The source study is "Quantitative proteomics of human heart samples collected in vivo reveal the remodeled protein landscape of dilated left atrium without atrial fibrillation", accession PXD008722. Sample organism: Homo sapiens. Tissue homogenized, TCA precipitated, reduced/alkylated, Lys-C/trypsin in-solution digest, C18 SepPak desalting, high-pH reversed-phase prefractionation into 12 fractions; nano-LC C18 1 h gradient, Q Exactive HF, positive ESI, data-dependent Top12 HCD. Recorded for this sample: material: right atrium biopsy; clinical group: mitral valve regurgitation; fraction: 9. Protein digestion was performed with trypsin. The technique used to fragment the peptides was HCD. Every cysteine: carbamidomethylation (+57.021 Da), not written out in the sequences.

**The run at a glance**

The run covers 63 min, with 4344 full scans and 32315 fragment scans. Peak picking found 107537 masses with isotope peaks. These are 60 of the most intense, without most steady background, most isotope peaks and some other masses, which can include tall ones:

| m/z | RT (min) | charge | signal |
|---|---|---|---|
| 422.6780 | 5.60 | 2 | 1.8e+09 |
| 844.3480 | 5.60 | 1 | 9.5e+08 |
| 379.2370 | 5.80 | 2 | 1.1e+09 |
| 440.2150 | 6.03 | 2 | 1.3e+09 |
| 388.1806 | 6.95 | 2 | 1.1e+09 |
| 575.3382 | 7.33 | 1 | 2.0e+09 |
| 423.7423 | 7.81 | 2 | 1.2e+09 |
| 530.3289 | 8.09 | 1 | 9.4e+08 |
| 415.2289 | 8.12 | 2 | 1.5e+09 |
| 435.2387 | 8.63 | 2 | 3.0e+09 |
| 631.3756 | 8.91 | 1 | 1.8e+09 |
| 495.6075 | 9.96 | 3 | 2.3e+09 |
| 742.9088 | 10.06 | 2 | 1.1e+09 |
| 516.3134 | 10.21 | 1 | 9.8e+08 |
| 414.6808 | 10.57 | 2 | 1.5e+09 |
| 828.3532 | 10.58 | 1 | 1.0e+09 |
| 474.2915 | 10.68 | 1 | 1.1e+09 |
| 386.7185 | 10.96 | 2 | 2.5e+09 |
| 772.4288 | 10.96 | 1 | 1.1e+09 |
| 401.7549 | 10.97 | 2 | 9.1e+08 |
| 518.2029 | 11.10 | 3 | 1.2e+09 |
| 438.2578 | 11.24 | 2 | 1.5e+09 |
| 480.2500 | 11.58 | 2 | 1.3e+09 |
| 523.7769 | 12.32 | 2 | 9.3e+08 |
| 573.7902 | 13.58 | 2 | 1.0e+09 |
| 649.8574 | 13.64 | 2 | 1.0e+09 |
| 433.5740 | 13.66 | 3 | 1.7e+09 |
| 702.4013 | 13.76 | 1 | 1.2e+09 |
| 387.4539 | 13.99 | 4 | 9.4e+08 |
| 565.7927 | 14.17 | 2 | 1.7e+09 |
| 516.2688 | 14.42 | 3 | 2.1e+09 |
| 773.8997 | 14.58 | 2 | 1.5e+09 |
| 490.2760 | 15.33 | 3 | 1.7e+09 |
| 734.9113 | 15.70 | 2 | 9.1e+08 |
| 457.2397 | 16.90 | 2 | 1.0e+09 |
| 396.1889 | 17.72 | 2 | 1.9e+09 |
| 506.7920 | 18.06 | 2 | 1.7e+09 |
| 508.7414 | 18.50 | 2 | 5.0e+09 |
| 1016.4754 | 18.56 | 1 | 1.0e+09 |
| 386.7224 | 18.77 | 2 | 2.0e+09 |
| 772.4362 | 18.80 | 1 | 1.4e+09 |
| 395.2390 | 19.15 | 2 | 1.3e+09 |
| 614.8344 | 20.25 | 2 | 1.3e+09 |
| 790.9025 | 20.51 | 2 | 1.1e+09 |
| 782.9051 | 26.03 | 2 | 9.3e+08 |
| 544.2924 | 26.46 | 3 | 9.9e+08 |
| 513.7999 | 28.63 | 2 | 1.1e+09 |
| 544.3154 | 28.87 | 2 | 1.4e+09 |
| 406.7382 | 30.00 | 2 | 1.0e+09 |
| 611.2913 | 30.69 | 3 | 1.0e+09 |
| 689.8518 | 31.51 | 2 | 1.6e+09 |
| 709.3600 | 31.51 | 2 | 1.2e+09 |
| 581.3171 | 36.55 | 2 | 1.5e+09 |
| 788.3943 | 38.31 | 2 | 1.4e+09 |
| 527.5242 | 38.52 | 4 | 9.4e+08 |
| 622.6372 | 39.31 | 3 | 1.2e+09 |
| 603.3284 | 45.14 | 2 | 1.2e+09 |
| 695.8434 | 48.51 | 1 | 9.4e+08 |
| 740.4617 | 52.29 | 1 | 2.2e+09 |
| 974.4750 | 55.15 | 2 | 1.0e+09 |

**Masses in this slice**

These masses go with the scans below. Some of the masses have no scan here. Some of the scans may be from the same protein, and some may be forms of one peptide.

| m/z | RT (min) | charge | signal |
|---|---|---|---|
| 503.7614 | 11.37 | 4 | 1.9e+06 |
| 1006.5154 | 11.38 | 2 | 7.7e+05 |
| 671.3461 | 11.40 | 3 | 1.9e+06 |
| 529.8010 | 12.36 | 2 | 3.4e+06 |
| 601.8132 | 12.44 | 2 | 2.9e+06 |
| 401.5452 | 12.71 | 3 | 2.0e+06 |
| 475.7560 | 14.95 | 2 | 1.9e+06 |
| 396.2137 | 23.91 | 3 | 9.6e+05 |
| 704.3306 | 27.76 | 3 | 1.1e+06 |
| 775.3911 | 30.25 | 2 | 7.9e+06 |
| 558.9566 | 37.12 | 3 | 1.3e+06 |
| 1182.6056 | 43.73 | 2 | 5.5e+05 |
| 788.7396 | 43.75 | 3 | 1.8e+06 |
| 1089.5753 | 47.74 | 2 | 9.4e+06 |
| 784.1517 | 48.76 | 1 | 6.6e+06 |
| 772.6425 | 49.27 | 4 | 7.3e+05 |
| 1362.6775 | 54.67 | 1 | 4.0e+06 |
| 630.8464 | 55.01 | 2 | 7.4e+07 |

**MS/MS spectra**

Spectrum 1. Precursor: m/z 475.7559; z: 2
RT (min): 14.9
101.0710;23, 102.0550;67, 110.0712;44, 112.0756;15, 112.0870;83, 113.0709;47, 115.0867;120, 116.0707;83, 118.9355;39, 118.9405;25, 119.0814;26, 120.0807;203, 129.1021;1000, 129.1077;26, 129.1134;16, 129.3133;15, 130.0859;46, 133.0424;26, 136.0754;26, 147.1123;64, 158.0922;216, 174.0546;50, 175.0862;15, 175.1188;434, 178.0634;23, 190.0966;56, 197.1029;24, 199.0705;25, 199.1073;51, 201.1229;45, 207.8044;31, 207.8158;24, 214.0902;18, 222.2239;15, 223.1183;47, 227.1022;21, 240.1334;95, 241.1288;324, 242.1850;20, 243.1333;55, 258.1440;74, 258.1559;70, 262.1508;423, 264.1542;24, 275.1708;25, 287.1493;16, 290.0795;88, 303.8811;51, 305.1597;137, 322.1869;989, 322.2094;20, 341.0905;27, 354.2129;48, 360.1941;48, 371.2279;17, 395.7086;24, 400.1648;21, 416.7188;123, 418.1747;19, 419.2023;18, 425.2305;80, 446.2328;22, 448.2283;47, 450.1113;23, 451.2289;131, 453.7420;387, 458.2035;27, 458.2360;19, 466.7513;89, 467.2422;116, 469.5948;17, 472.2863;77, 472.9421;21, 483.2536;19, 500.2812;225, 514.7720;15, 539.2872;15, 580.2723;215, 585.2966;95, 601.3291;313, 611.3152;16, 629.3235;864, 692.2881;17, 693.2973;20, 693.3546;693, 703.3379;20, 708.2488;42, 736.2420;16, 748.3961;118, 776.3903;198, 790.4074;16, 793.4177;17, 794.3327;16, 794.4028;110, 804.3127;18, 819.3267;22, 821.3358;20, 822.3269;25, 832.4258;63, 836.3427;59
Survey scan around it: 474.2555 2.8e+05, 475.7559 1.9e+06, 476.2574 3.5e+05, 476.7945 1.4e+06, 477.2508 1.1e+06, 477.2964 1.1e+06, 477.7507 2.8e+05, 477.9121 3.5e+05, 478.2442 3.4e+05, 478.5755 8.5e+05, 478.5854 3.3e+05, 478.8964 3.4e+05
Peak assignments:
- 322.1869: y2
- 629.3235: b5
- 693.3546: y5
- 175.1188: y1
- 241.1288: b2-NH3
- 601.3291: a5
- 500.2812: b4
- 158.0922: y1-NH3
- 580.2723: y4
- 120.0807: immonium F
- 776.3903: b6
- 305.1597: y2-NH3
- 451.2289: y3
- 416.7188: y6-NH3^2
- 748.3961: a6
- 467.2422: p-NH3^2
- 466.7513: p-H2O^2
- 112.0870: immonium R-NH3
- 425.2305: y6^2
- 472.2863: a4
- 258.1559: b2
- 102.0550: immonium E
- 832.4258: y6-NH3
- 243.1333: int(LE)
- 354.2129: b3-NH3
- 483.2536: b4-NH3
- 611.3152: b5-H2O
- 129.1134: immonium R
Best hit: TRLEEFR
Assignment confidence: secure, 99%
Source protein: Torsin-1A-interacting protein 1 (TOR1AIP1, Q5JTV8)

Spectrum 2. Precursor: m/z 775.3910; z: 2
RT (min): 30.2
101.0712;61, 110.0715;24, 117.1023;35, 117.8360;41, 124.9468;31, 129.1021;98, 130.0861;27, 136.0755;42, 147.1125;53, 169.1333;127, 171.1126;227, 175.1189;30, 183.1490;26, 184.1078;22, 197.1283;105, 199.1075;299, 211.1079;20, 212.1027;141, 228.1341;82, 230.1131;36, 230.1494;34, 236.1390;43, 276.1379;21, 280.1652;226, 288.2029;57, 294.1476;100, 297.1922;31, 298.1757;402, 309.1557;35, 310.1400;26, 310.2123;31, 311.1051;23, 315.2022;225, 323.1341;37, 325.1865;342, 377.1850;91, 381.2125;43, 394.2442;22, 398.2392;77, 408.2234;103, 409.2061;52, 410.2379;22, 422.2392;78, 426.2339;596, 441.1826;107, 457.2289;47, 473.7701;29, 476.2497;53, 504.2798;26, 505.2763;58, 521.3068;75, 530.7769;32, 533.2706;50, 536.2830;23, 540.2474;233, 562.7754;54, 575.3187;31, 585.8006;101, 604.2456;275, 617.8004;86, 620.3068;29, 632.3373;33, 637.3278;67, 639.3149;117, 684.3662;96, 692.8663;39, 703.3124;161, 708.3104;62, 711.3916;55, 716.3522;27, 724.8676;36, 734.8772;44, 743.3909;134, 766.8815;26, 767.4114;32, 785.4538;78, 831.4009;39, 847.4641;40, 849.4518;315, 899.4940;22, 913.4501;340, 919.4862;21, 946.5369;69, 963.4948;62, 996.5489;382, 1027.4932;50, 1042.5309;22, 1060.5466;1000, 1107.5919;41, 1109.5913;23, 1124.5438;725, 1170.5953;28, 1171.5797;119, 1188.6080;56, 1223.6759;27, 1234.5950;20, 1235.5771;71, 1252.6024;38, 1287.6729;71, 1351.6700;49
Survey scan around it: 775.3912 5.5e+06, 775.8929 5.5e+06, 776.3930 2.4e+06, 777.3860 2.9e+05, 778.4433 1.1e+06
Peak assignments:
- 1060.5466: y9-CH4SO
- 1124.5438: y9
- 426.2339: b4
- 298.1757: b3
- 325.1865: int(PVQ)
- 913.4501: y7
- 849.4518: y7-CH4SO
- 199.1075: b2
- 604.2456: y4
- 540.2474: y4-CH4SO
- 171.1126: a2
- 280.1652: b3-H2O
- 703.3124: y5
- 212.1027: int(PN)
- 743.3909: p-CH4SO^2
- 169.1333: int(PV-CO)
- 639.3149: y5-CH4SO
- 441.1826: y3
- 197.1283: int(PV)
- 408.2234: b4-H2O
- 294.1476: y2
- 129.1021: y1-H2O
- 684.3662: int(PNPIVY)
- 377.1850: y3-CH4SO
- 228.1341: int(VQ)
- 422.2392: int(PVQP)
- 398.2392: a4
- 521.3068: int(PNPIV)
- 1235.5771: y10-NH3
- 1287.6729: y11-CH4SO
- 946.5369: b9
- 637.3278: b6
- 963.4948: y8-CH4SO
- 101.0712: immonium Q
- 505.2763: b5-H2O
- 1188.6080: y10-CH4SO
- 562.7754: y9^2
- 147.1125: y1
- 409.2061: b4-NH3
- 1027.4932: y8
- 1351.6700: y11
- 457.2289: y7^2
- 136.0755: immonium Y
- 847.4641: b8
- 692.8663: y12-CH4SO^2
- 1252.6024: y10
- 724.8676: y12^2
- 309.1557: int(PNP)
- 230.1494: y2-CH4SO
- 530.7769: y9-CH4SO^2
- 310.2123: int(PIV)
- 620.3068: b6-NH3
- 130.0861: y1-NH3
- 716.3522: y12-NH3^2
- 766.8815: p-NH3^2
- 311.1051: int(YM[Oxidation])
- 536.2830: int(PVQPN)
- 1109.5913: b10
- 184.1078: int(PN-CO)
- 276.1379: y2-H2O
Best hit: TPVQPNPIVYM[Oxidation]M[Oxidation]K
Assignment confidence: secure, 99%
Source protein: NADH dehydrogenase [ubiquinone] 1 beta subcomplex subunit 10 (NDUFB10, O96000)

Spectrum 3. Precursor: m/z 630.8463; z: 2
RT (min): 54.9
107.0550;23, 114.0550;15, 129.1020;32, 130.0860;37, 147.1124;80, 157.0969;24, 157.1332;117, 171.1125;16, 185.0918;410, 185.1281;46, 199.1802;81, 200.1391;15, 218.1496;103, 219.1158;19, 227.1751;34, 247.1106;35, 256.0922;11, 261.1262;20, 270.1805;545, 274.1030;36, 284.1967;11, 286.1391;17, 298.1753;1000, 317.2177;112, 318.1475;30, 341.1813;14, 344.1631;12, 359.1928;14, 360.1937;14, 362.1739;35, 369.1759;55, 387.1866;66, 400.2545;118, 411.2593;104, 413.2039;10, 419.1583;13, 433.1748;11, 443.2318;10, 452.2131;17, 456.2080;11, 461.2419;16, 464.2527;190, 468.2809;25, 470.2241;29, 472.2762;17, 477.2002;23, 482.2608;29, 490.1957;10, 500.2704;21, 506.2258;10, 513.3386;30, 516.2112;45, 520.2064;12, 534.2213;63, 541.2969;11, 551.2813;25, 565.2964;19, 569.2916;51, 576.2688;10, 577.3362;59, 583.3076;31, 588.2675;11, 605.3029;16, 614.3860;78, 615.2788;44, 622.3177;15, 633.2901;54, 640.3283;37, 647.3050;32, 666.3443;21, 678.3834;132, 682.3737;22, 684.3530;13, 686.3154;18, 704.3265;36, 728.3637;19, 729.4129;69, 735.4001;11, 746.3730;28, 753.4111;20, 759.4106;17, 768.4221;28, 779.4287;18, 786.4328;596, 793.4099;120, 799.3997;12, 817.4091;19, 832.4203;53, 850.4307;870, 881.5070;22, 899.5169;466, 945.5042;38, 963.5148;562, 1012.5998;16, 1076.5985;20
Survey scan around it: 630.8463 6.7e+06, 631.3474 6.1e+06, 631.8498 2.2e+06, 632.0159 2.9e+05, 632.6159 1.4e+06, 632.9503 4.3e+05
Peak assignments:
- 298.1753: b3
- 850.4307: y8
- 786.4328: y8-CH4SO
- 963.5148: y9
- 270.1805: a3
- 899.5169: y9-CH4SO
- 185.0918: b2
- 464.2527: y4
- 678.3834: y6
- 793.4099: y7
- 400.2545: y4-CH4SO
- 157.1332: int(AI-CO)
- 317.2177: y3
- 411.2593: b4
- 218.1496: y2
- 199.1802: int(IL-CO)
- 147.1124: y1
- 614.3860: y6-CH4SO
- 729.4129: y7-CH4SO
- 387.1866: int(LGDT)
- 577.3362: y5
- 832.4203: y8-H2O
- 185.1281: int(AI)
- 945.5042: y9-H2O
- 130.0860: y1-NH3
- 274.1030: int(GDT)
- 362.1739: int(TIM[Oxidation])
- 247.1106: int(M[Oxidation]V)
- 227.1751: int(IL)
- 129.1020: y1-H2O
- 583.3076: b6
- 318.1475: int(M[Oxidation]VA)
- 513.3386: y5-CH4SO
- 482.2608: y9^2
- 468.2809: b5
- 157.0969: a2
- 477.2002: int(DTIM[Oxidation])
- 666.3443: b7-H2O
- 261.1262: int(IM[Oxidation])
- 1076.5985: y10
- 219.1158: int(M[Oxidation]V-CO)
- 565.2964: b6-H2O
- 779.4287: b8-H2O
- 286.1391: int(LGD)
- 171.1125: int(LG)
- 461.2419: int(TIM[Oxidation]V)
- 1012.5998: y10-CH4SO
- 114.0550: b1
- 200.1391: y2-H2O
- 360.1937: int(IM[Oxidation]V)
- 684.3530: b7
- 344.1631: int(TIM[Oxidation]-H2O)
- 284.1967: int(ILG)
- 256.0922: int(GDT-H2O)
Best hit: [Acetyl]-AAILGDTIM[Oxidation]VAK
Assignment confidence: secure, 99%
Source protein: Atypical kinase COQ8A, mitochondrial (COQ8A, Q8NI60)

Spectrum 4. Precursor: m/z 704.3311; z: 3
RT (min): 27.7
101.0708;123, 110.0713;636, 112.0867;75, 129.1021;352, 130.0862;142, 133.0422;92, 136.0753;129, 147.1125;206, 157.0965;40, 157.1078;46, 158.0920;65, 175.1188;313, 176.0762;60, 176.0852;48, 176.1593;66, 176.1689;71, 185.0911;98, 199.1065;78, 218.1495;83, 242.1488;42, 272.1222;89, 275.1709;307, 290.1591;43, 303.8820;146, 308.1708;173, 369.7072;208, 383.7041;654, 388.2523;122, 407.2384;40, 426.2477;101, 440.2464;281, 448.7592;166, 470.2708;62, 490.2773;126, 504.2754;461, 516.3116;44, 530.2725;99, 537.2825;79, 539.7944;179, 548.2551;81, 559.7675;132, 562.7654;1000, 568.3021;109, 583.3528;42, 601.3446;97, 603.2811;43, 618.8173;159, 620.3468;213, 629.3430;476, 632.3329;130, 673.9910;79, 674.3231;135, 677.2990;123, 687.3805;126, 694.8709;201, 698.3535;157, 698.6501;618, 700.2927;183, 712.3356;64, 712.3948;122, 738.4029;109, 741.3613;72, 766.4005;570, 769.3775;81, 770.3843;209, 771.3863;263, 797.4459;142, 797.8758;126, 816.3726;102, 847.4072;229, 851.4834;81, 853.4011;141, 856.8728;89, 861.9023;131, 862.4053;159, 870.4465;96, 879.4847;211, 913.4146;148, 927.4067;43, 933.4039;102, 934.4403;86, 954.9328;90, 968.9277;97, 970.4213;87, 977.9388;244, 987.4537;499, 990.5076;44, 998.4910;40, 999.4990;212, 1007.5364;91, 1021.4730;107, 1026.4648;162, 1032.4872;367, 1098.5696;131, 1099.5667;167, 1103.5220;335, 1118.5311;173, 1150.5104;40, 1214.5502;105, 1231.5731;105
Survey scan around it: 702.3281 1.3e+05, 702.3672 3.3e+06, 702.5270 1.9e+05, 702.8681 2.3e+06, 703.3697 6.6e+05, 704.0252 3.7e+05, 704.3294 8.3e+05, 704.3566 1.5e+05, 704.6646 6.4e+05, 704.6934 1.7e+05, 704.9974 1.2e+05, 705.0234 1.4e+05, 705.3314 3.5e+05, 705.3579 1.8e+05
Peak assignments:
- 562.7654: y9^2
- 698.6501: p-NH3^3
- 987.4537: b8
- 175.1188: y1
- 977.9388: y16^2
- 700.2927: y11^2
- 913.4146: y15^2
- 853.4011: b14^2
- 136.0753: immonium Y
- 101.0708: immonium Q
- 677.2990: y6
- 712.3948: b6
- 933.4039: b15^2
- 816.3726: y7-NH3
- 968.9277: b16^2
- 133.0422: immonium C(cam)
- 856.8728: y14^2
- 272.1222: int(EAA)
- 970.4213: b8-NH3
- 548.2551: y5
- 112.0867: immonium R-NH3
- 158.0920: y1-NH3
- 470.2708: b4
- 157.1078: y1-H2O
- 583.3528: b5
- 1150.5104: b9
Best hit: RELALECDYQREAACAR
Assignment confidence: secure, 99%
Source protein: Atypical kinase COQ8A, mitochondrial (COQ8A, Q8NI60)

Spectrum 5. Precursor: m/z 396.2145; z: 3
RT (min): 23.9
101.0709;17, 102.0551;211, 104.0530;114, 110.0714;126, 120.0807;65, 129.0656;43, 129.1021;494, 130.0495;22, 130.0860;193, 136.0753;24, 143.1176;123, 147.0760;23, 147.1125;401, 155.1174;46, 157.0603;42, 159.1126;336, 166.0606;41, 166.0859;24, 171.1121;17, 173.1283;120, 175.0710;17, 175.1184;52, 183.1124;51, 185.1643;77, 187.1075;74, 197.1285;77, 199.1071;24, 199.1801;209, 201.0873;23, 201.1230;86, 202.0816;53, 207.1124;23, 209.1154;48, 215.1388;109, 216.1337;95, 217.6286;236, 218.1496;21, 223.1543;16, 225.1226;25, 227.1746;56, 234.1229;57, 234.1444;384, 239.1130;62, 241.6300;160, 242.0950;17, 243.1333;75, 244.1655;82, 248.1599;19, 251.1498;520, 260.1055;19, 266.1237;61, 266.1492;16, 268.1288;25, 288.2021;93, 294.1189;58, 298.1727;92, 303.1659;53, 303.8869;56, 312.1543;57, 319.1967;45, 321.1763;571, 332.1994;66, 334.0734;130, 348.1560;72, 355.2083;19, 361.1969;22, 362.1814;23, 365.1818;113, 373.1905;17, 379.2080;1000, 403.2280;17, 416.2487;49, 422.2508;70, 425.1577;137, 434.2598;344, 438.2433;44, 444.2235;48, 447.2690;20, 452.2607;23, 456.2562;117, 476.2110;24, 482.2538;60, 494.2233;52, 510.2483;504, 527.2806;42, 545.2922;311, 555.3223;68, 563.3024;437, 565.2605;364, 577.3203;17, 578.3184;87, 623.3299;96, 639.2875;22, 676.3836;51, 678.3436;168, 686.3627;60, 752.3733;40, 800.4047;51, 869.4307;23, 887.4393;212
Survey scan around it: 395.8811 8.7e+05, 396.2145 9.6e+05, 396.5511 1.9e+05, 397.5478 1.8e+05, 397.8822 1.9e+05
Peak assignments:
- 129.1021: y1-H2O
- 147.1125: y1
- 887.4393: y8
- 130.0860: y1-NH3
- 110.0714: immonium H
- 173.1283: a2
- 456.2562: y4
- 104.0530: immonium M
- 201.1230: b2
- 555.3223: y5
- 686.3627: y6
- 800.4047: y7
- 183.1124: b2-H2O
- 444.2235: y8^2
- 319.1967: y3
- 438.2433: y4-H2O
- 869.4307: y8-H2O
- 218.1496: y2
Best hit: LSVSNMVHTAK
Assignment confidence: secure, 99%
Source protein: Rab3 GTPase-activating protein catalytic subunit (RAB3GAP1, Q15042)
Probably mixed in: LHQMIELSSK (3+), giving y2 234.1444, b2 251.1498, y3 321.1763, b3 379.2080, y4 434.2598, b4 510.2483, y5 563.3024, b5 623.3299, y6 676.3836, b6 752.3733

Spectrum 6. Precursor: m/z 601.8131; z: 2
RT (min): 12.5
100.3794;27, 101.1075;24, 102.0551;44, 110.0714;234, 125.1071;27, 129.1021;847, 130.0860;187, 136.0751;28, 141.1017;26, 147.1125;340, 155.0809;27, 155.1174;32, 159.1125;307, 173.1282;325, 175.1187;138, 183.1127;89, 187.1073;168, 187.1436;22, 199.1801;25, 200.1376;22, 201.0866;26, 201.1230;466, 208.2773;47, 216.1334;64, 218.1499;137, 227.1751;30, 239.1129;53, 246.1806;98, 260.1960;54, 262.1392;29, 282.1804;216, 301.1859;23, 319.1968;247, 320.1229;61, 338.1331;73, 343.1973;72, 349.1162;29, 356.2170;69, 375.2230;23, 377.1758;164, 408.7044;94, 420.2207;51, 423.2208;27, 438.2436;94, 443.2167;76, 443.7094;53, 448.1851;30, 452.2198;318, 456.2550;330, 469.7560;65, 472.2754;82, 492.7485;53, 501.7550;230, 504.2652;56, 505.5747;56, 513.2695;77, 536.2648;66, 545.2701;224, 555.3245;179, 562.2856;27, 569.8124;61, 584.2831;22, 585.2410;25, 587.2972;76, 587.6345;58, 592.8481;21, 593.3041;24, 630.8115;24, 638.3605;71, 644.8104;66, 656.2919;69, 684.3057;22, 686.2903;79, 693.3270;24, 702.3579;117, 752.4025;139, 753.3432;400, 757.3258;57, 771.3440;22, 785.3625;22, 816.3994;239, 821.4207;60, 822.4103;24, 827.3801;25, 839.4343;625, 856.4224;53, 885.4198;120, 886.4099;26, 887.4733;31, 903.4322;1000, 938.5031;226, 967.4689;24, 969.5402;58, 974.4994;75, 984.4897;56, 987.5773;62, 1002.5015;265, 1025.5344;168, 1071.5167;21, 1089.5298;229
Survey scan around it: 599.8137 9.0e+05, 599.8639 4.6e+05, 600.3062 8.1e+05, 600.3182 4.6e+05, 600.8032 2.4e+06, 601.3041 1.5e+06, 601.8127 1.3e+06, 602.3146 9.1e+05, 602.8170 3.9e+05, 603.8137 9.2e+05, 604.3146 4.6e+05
Compared with scan 5, the neutral mass is about 15.99 Da heavier. Recurring here: scan 5's b2, y1, y2, y3, y4 and y5. Shifted by that mass, divided by the ion's charge: that scan's y6 to 702.3579, y7 to 816.3994, y8 to 903.4322, y8^2 to 452.2198.
Peak assignments:
- 903.4322: y8
- 129.1021: y1-H2O
- 839.4343: y8-CH4SO
- 201.1230: b2
- 147.1125: y1
- 456.2550: y4
- 173.1282: a2
- 452.2198: y8^2
- 159.1125: int(SV-CO)
- 1002.5015: y9
- 319.1968: y3
- 816.3994: y7
- 110.0714: immonium H
- 501.7550: y9^2
- 1089.5298: y10
- 938.5031: y9-CH4SO
- 545.2701: y10^2
- 282.1804: b3-H2O
- 130.0860: y1-NH3
- 555.3245: y5
- 1025.5344: y10-CH4SO
- 187.1073: int(SV)
- 752.4025: y7-CH4SO
- 218.1499: y2
- 885.4198: y8-H2O
- 702.3579: y6
- 408.7044: y7^2
- 438.2436: y4-H2O
- 183.1127: b2-H2O
- 513.2695: y10-CH4SO^2
- 443.2167: y8-H2O^2
- 638.3605: y6-CH4SO
- 536.2648: y10-H2O^2
- 469.7560: y9-CH4SO^2
- 569.8124: p-CH4SO^2
- 984.4897: y9-H2O
- 239.1129: int(HT)
- 443.7094: y8-NH3^2
- 492.7485: y9-H2O^2
- 420.2207: y8-CH4SO^2
- 448.1851: int(VSNM[Oxidation])
- 349.1162: int(SNM[Oxidation])
- 886.4099: y8-NH3
- 593.3041: p-NH3^2
- 967.4689: b9-H2O
- 101.1075: immonium K
- 301.1859: y3-H2O
- 200.1376: y2-H2O
- 1071.5167: y10-H2O
Best hit: LSVSNM[Oxidation]VHTAK
Assignment confidence: secure, 99%
Source protein: Rab3 GTPase-activating protein catalytic subunit (RAB3GAP1, Q15042)

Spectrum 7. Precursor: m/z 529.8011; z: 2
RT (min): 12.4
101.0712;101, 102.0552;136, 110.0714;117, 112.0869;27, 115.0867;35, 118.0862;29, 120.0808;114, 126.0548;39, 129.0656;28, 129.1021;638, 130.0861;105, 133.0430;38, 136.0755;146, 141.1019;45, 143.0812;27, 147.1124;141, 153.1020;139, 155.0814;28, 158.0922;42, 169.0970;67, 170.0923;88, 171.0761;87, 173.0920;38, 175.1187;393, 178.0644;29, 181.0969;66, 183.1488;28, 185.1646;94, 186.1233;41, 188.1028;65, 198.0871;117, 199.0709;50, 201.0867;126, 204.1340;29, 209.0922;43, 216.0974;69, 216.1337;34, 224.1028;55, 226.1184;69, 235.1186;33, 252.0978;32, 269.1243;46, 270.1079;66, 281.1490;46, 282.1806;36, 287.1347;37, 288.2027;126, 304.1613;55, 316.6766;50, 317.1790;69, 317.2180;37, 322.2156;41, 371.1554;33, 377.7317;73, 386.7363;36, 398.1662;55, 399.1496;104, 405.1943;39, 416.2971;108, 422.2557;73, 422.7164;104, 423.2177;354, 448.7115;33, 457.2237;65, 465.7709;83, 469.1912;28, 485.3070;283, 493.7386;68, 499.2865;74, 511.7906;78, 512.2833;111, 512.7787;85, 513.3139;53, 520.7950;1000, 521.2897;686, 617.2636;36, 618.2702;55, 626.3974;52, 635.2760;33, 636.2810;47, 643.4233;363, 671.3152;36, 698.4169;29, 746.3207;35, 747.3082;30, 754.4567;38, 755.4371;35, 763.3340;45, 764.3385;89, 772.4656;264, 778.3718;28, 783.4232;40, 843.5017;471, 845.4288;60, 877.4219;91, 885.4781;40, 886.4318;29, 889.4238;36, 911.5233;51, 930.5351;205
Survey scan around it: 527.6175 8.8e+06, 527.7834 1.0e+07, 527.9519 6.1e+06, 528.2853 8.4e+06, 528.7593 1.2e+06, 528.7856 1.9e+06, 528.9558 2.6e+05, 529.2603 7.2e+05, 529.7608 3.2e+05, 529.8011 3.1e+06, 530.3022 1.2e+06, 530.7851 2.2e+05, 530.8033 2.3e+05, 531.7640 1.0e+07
Peak assignments:
- 520.7950: p-H2O^2
- 521.2897: p-NH3^2
- 843.5017: y7
- 175.1187: y1
- 643.4233: y5
- 772.4656: y6
- 930.5351: y8
- 102.0552: immonium E
- 201.0867: int(AE)
- 288.2027: y2
- 198.0871: b2-H2O
- 416.2971: y3
- 399.1496: b4-NH3
- 101.0712: a1
- 465.7709: y8^2
- 377.7317: y6-H2O^2
- 422.2557: y7^2
- 216.0974: b2
- 270.1079: b3-NH3
- 188.1028: a2
- 398.1662: b4-H2O
- 513.3139: y4-NH3
- 626.3974: y5-NH3
- 199.0709: b2-NH3
- 269.1243: b3-H2O
- 158.0922: y1-NH3
- 322.2156: y5^2
- 754.4567: y6-H2O
- 173.0920: int(AE-CO)
- 287.1347: b3
- 386.7363: y6^2
- 755.4371: y6-NH3
- 112.0869: immonium R-NH3
Best hit: QSAELNKLR
Assignment confidence: secure, 99%
Source protein: Kinectin (KTN1, Q86UP2)

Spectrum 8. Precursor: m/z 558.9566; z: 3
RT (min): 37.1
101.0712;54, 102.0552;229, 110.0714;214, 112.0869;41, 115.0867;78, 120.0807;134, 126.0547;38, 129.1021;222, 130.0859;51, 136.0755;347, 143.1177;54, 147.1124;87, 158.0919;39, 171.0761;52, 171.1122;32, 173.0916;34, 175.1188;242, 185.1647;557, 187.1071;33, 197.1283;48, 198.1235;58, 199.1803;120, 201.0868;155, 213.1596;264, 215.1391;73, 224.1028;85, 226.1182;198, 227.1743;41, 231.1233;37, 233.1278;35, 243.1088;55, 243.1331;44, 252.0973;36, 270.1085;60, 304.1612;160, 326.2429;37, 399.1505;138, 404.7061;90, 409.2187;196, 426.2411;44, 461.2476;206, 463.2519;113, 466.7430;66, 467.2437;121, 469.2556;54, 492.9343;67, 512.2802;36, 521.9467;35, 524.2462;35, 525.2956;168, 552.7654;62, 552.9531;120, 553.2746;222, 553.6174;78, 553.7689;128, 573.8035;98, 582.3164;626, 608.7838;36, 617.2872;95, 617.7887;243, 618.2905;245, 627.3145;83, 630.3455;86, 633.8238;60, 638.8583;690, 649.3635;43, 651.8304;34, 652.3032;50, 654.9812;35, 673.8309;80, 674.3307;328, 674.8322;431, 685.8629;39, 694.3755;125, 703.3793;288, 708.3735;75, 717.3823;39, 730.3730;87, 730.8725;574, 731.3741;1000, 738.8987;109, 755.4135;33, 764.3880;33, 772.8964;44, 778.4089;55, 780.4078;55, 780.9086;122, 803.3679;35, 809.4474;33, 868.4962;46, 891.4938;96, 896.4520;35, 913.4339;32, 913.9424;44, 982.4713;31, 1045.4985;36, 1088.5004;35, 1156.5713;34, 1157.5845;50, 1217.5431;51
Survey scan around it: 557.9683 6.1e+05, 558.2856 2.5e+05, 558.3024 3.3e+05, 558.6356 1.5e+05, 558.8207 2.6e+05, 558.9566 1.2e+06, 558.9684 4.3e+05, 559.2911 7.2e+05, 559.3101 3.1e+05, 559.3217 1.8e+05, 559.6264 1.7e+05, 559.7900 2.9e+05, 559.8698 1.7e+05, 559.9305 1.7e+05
Peak assignments:
- 638.8583: y10^2
- 582.3164: y9^2
- 136.0755: immonium Y
- 703.3793: y11^2
- 175.1188: y1
- 102.0552: immonium E
- 553.2746: p-NH3^3
- 461.2476: y7^2
- 409.2187: y3
- 525.2956: y8^2
- 399.1505: b4
- 694.3755: y11-H2O^2
- 552.9531: p-H2O^3
- 738.8987: y12^2
- 573.8035: y9-NH3^2
- 404.7061: y6^2
- 630.3455: y10-NH3^2
- 492.9343: y12^3
- 270.1085: b3
- 633.8238: b11^2
- 101.0712: immonium Q
- 469.2556: y11^3
- 171.0761: a2
- 652.3032: y5
- 112.0869: immonium R-NH3
- 158.0919: y1-NH3
- 252.0973: b3-H2O
- 512.2802: b9^2
- 521.9467: y13^3
- 524.2462: y4
Best hit: [Gln->pyro-Glu]-QSAELNKLRQDYAR
Assignment confidence: secure, 99%
Source protein: Kinectin (KTN1, Q86UP2)

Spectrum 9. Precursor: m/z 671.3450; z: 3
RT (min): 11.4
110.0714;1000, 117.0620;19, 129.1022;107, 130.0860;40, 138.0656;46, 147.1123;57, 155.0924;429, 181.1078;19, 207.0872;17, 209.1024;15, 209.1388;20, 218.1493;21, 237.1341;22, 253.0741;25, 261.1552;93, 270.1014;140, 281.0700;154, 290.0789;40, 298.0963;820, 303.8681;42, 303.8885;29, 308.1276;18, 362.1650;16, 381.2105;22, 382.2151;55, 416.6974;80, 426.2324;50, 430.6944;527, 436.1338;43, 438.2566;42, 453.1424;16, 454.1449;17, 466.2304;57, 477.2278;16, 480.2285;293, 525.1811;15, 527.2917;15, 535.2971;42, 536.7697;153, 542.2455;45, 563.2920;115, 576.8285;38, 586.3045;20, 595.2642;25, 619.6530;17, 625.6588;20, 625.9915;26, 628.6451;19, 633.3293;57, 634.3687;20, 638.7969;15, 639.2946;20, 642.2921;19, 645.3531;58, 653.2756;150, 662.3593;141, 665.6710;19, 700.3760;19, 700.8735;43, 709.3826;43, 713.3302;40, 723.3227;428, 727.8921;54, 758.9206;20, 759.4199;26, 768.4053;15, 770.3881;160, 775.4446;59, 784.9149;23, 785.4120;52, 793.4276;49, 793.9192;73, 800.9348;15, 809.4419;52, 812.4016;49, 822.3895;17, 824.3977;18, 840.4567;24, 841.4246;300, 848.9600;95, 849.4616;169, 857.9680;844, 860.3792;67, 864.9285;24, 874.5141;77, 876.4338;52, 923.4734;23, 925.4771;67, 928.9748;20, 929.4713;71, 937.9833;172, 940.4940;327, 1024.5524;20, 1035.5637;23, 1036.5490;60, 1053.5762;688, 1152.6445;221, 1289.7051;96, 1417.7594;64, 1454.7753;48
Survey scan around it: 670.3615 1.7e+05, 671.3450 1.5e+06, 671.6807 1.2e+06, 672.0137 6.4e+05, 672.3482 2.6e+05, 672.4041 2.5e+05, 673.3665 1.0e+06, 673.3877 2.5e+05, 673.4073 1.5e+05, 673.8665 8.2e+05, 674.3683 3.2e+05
Peak assignments:
- 110.0714: immonium H
- 857.9680: y15^2
- 298.0963: b2
- 1053.5762: y9
- 430.6944: b7^2
- 723.3227: b6
- 940.4940: y8
- 841.4246: y7
- 480.2285: b8^2
- 1152.6445: y10
- 937.9833: y16^2
- 849.4616: y15-NH3^2
- 770.3881: y6
- 536.7697: b9^2
- 662.3593: int(PTVQHV)
- 270.1014: a2
- 563.2920: int(PTVQH)
- 129.1022: y1-H2O
- 1289.7051: y11
- 848.9600: y15-H2O^2
- 261.1552: y2
- 929.4713: y16-NH3^2
- 860.3792: b7
- 1417.7594: y12
- 1036.5490: y9-NH3
- 645.3531: y11^2
- 147.1123: y1
- 633.3293: y5
- 809.4419: y14^2
- 876.4338: b15^2
- 426.2324: int(PTVQ)
- 709.3826: y12^2
- 700.8735: y12-NH3^2
- 130.0860: y1-NH3
- 576.8285: y10^2
- 759.4199: y13^2 isotope
- 625.9915: y16^3 isotope
- 595.2642: b5
- 923.4734: y8-NH3
- 1035.5637: y9-H2O
- 237.1341: int(HV)
- 209.1388: int(HV-CO)
- 758.9206: y13^2
- 625.6588: y16^3
- 586.3045: b10^2
- 928.9748: y16-H2O^2
- 700.3760: y12-H2O^2
- 181.1078: int(AH-CO)
- 665.6710: p-NH3^3
- 824.3977: y7-NH3
- 362.1650: b6^2
- 477.2278: y4
- 800.9348: y14-NH3^2
- 527.2917: y9^2
- 209.1024: int(AH)
- 768.4053: b13^2
Best hit: HCPTVQHVLVAHRTDNK
Assignment confidence: secure, 99%
Source protein: Acetyl-coenzyme A synthetase 2-like, mitochondrial (ACSS1, Q9NUB1)

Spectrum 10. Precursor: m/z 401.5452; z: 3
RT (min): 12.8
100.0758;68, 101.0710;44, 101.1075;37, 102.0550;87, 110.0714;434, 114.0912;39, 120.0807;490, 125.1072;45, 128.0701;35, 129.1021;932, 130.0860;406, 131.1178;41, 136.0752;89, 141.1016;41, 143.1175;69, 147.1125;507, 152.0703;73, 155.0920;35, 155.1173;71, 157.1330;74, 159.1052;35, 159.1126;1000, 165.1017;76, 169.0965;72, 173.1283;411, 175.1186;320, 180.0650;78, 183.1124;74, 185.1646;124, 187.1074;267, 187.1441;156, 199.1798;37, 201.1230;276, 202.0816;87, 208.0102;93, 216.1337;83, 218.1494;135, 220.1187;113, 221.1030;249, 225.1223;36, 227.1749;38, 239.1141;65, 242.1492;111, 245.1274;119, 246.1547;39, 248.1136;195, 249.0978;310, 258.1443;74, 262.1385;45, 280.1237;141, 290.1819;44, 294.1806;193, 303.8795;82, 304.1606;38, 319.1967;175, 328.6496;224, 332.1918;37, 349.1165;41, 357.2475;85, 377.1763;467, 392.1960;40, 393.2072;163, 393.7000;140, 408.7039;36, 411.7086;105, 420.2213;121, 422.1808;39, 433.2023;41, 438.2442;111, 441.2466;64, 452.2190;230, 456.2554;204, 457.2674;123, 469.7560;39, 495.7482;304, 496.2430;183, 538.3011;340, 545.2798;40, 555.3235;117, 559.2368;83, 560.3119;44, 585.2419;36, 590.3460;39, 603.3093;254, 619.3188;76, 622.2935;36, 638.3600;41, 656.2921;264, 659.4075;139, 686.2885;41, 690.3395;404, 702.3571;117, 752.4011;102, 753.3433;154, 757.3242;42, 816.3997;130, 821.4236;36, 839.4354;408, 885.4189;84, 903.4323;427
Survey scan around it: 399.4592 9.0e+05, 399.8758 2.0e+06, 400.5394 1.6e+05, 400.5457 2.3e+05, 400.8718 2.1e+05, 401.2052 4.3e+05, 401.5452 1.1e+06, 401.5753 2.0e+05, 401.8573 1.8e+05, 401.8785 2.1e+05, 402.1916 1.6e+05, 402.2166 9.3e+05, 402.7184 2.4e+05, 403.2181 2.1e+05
Same neutral mass as scan 6, at another charge and at about the same time. Shared peaks include scan 6's y3, y4, y5, y6, y7, y7^2, y8 and y8^2.
Peak assignments:
- 129.1021: y1-H2O
- 147.1125: y1
- 110.0714: immonium H
- 903.4323: y8
- 173.1283: a2
- 839.4354: y8-CH4SO
- 130.0860: y1-NH3
- 538.3011: y5-NH3
- 201.1230: b2
- 452.2190: y8^2
- 456.2554: y4
- 319.1967: y3
- 218.1494: y2
- 816.3997: y7
- 420.2213: y8-CH4SO^2
- 702.3571: y6
- 555.3235: y5
- 220.1187: y4-NH3^2
- 438.2442: y4-H2O
- 752.4011: y7-CH4SO
- 885.4189: y8-H2O
- 183.1124: b2-H2O
- 349.1165: int(SNM[Oxidation])
- 638.3600: y6-CH4SO
- 101.1075: immonium K
- 408.7039: y7^2
Best hit: LSVSNM[Oxidation]VHTAK
Assignment confidence: secure, 99%
Source protein: Rab3 GTPase-activating protein catalytic subunit (RAB3GAP1, Q15042)

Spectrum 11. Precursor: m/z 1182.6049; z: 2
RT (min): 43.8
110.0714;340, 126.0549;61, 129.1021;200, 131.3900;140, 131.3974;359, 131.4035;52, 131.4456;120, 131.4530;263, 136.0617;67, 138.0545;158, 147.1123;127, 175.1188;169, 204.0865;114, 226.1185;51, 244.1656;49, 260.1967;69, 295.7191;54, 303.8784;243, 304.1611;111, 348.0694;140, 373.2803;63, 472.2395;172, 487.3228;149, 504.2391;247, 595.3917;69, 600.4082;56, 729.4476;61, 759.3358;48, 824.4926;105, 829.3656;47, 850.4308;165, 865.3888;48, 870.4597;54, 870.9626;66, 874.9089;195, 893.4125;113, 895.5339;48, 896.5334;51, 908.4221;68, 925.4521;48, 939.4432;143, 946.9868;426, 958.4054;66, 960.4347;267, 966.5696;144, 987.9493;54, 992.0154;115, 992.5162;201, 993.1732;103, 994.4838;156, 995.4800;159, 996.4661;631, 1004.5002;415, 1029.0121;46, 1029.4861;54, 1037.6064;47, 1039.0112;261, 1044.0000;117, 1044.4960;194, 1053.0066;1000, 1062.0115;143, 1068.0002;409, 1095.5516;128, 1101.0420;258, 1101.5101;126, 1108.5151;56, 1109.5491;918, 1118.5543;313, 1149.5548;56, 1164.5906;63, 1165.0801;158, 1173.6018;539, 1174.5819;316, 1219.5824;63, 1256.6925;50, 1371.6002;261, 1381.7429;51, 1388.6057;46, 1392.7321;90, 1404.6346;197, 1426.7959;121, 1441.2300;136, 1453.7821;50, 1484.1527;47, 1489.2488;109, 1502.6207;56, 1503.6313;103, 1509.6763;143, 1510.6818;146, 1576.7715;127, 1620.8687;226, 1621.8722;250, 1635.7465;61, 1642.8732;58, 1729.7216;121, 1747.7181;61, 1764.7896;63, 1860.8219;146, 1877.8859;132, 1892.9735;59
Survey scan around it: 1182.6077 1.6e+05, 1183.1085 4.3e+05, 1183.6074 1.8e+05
Peak assignments:
- 1053.0066: b18^2
- 1109.5491: b19^2
- 996.4661: b17^2
- 1173.6018: p-H2O^2
- 946.9868: y16^2
- 1004.5002: y17^2
- 1118.5543: y19^2
- 1101.0420: b19-NH3^2
- 129.1021: y1-H2O
- 1044.4960: b18-NH3^2
- 472.2395: b4
- 487.3228: y4
- 1062.0115: y18^2
- 939.4432: b16^2
- 1877.8859: b16
- 147.1123: y1
- 1426.7959: y12
- 1044.0000: b18-H2O^2
- 260.1967: y2
- 1764.7896: b15
- 373.2803: y3
- 1635.7465: b14
- 729.4476: y6
- 1892.9735: y16
- 1642.8732: y14
- 1108.5151: b10
- 600.4082: y5
- 987.9493: b17-NH3^2
- 1256.6925: y10
Best hit: KLDDSYSEAVRQNEELNLLK
Assignment confidence: secure, 99%
Source protein: Kinectin (KTN1, Q86UP2)

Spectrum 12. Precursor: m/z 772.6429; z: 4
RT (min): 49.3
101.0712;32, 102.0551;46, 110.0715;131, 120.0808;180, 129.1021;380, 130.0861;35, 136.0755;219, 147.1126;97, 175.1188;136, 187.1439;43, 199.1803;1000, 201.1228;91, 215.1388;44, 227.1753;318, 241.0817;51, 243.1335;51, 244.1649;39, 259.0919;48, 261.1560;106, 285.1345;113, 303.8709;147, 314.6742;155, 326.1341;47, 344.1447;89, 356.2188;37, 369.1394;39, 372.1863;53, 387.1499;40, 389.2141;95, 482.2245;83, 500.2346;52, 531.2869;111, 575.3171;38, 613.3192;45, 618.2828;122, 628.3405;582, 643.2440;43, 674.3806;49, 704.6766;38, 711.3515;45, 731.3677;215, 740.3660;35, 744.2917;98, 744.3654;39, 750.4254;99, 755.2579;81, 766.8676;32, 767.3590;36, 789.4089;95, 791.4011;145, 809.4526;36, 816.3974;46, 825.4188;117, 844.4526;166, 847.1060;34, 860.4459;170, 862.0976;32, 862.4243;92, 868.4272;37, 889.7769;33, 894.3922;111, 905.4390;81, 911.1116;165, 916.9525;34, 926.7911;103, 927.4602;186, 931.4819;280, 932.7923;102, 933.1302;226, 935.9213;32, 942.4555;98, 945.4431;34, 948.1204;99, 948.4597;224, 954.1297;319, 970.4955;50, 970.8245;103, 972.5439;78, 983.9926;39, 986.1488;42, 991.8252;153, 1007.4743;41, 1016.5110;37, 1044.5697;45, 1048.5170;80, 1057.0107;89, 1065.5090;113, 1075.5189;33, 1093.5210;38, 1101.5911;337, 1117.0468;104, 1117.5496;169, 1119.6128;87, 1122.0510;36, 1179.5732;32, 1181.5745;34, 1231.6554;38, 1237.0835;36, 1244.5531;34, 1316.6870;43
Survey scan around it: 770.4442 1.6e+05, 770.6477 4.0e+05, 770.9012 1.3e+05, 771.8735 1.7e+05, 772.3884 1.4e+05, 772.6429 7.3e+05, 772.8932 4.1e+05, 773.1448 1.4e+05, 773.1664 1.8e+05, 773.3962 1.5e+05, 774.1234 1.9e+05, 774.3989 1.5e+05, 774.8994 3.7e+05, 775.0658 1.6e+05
Peak assignments:
- 199.1803: a2
- 129.1021: y1-H2O
- 954.1297: y23^3
- 227.1753: b2
- 731.3677: y6
- 927.4602: y15^2
- 120.0808: immonium F
- 1117.5496: y18^2 isotope
- 844.4526: y7
- 911.1116: y22^3
- 991.8252: y24^3
- 110.0715: immonium H
- 618.2828: y5
- 825.4188: y20^3
- 261.1560: y2
- 1117.0468: y18^2
- 147.1126: y1
- 389.2141: y3
- 201.1228: int(IS)
- 1119.6128: y9
- 1048.5170: y17^2
- 972.5439: y8
- 372.1863: y3-NH3
- 500.2346: int(LEEQ)
- 241.0817: int(EE-H2O)
- 243.1335: int(LE)
- 259.0919: int(EE)
- 102.0551: immonium E
- 613.3192: b5
- 215.1388: int(LE-CO)
- 387.1499: int(EEQ)
- 983.9926: y16^2
- 369.1394: int(EEQ-H2O)
- 356.2188: b3
- 1122.0510: b18^2
- 130.0861: y1-NH3
- 101.0712: immonium Q
Best hit: LLEEQLQHEISNKM[Oxidation]EEFKILNDQNK with an M+1 precursor
Assignment confidence: secure, 99%
Source protein: Kinectin (KTN1, Q86UP2)

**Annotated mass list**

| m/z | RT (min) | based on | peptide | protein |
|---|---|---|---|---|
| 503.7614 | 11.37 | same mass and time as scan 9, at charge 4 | HCPTVQHVLVAHRTDNK | ACSS1 |
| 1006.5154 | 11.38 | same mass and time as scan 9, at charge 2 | HCPTVQHVLVAHRTDNK | ACSS1 |
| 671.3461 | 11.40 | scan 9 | HCPTVQHVLVAHRTDNK | ACSS1 |
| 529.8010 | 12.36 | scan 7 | QSAELNKLR | KTN1 |
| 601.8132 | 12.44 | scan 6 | LSVSNM[Oxidation]VHTAK | RAB3GAP1 |
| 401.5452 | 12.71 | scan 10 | LSVSNM[Oxidation]VHTAK | RAB3GAP1 |
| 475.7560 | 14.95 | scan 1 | TRLEEFR | TOR1AIP1 |
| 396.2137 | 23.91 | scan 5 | LSVSNMVHTAK | RAB3GAP1 |
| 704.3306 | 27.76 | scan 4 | RELALECDYQREAACAR | COQ8A |
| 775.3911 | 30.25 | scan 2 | TPVQPNPIVYM[Oxidation]M[Oxidation]K | NDUFB10 |
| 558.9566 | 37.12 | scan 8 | [Gln->pyro-Glu]-QSAELNKLRQDYAR | KTN1 |
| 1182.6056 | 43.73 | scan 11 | KLDDSYSEAVRQNEELNLLK | KTN1 |
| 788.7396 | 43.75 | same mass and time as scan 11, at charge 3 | KLDDSYSEAVRQNEELNLLK | KTN1 |
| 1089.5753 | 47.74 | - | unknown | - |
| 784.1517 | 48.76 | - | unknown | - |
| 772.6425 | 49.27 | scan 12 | LLEEQLQHEISNKM[Oxidation]EEFKILNDQNK with an M+1 precursor | KTN1 |
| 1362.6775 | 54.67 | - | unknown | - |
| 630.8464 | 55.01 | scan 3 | [Acetyl]-AAILGDTIM[Oxidation]VAK | COQ8A |

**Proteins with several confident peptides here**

- Scans 3 and 4: 2 peptides of Atypical kinase COQ8A, mitochondrial (COQ8A, Q8NI60). These scans cover residues 2-13 and 400-416 of its 647 residues.
- Scans 7, 8, 11 and 12: 4 peptides of Kinectin (KTN1, Q86UP2). These scans cover residues 444-457, 684-708 and 1240-1259 of its 1357 residues.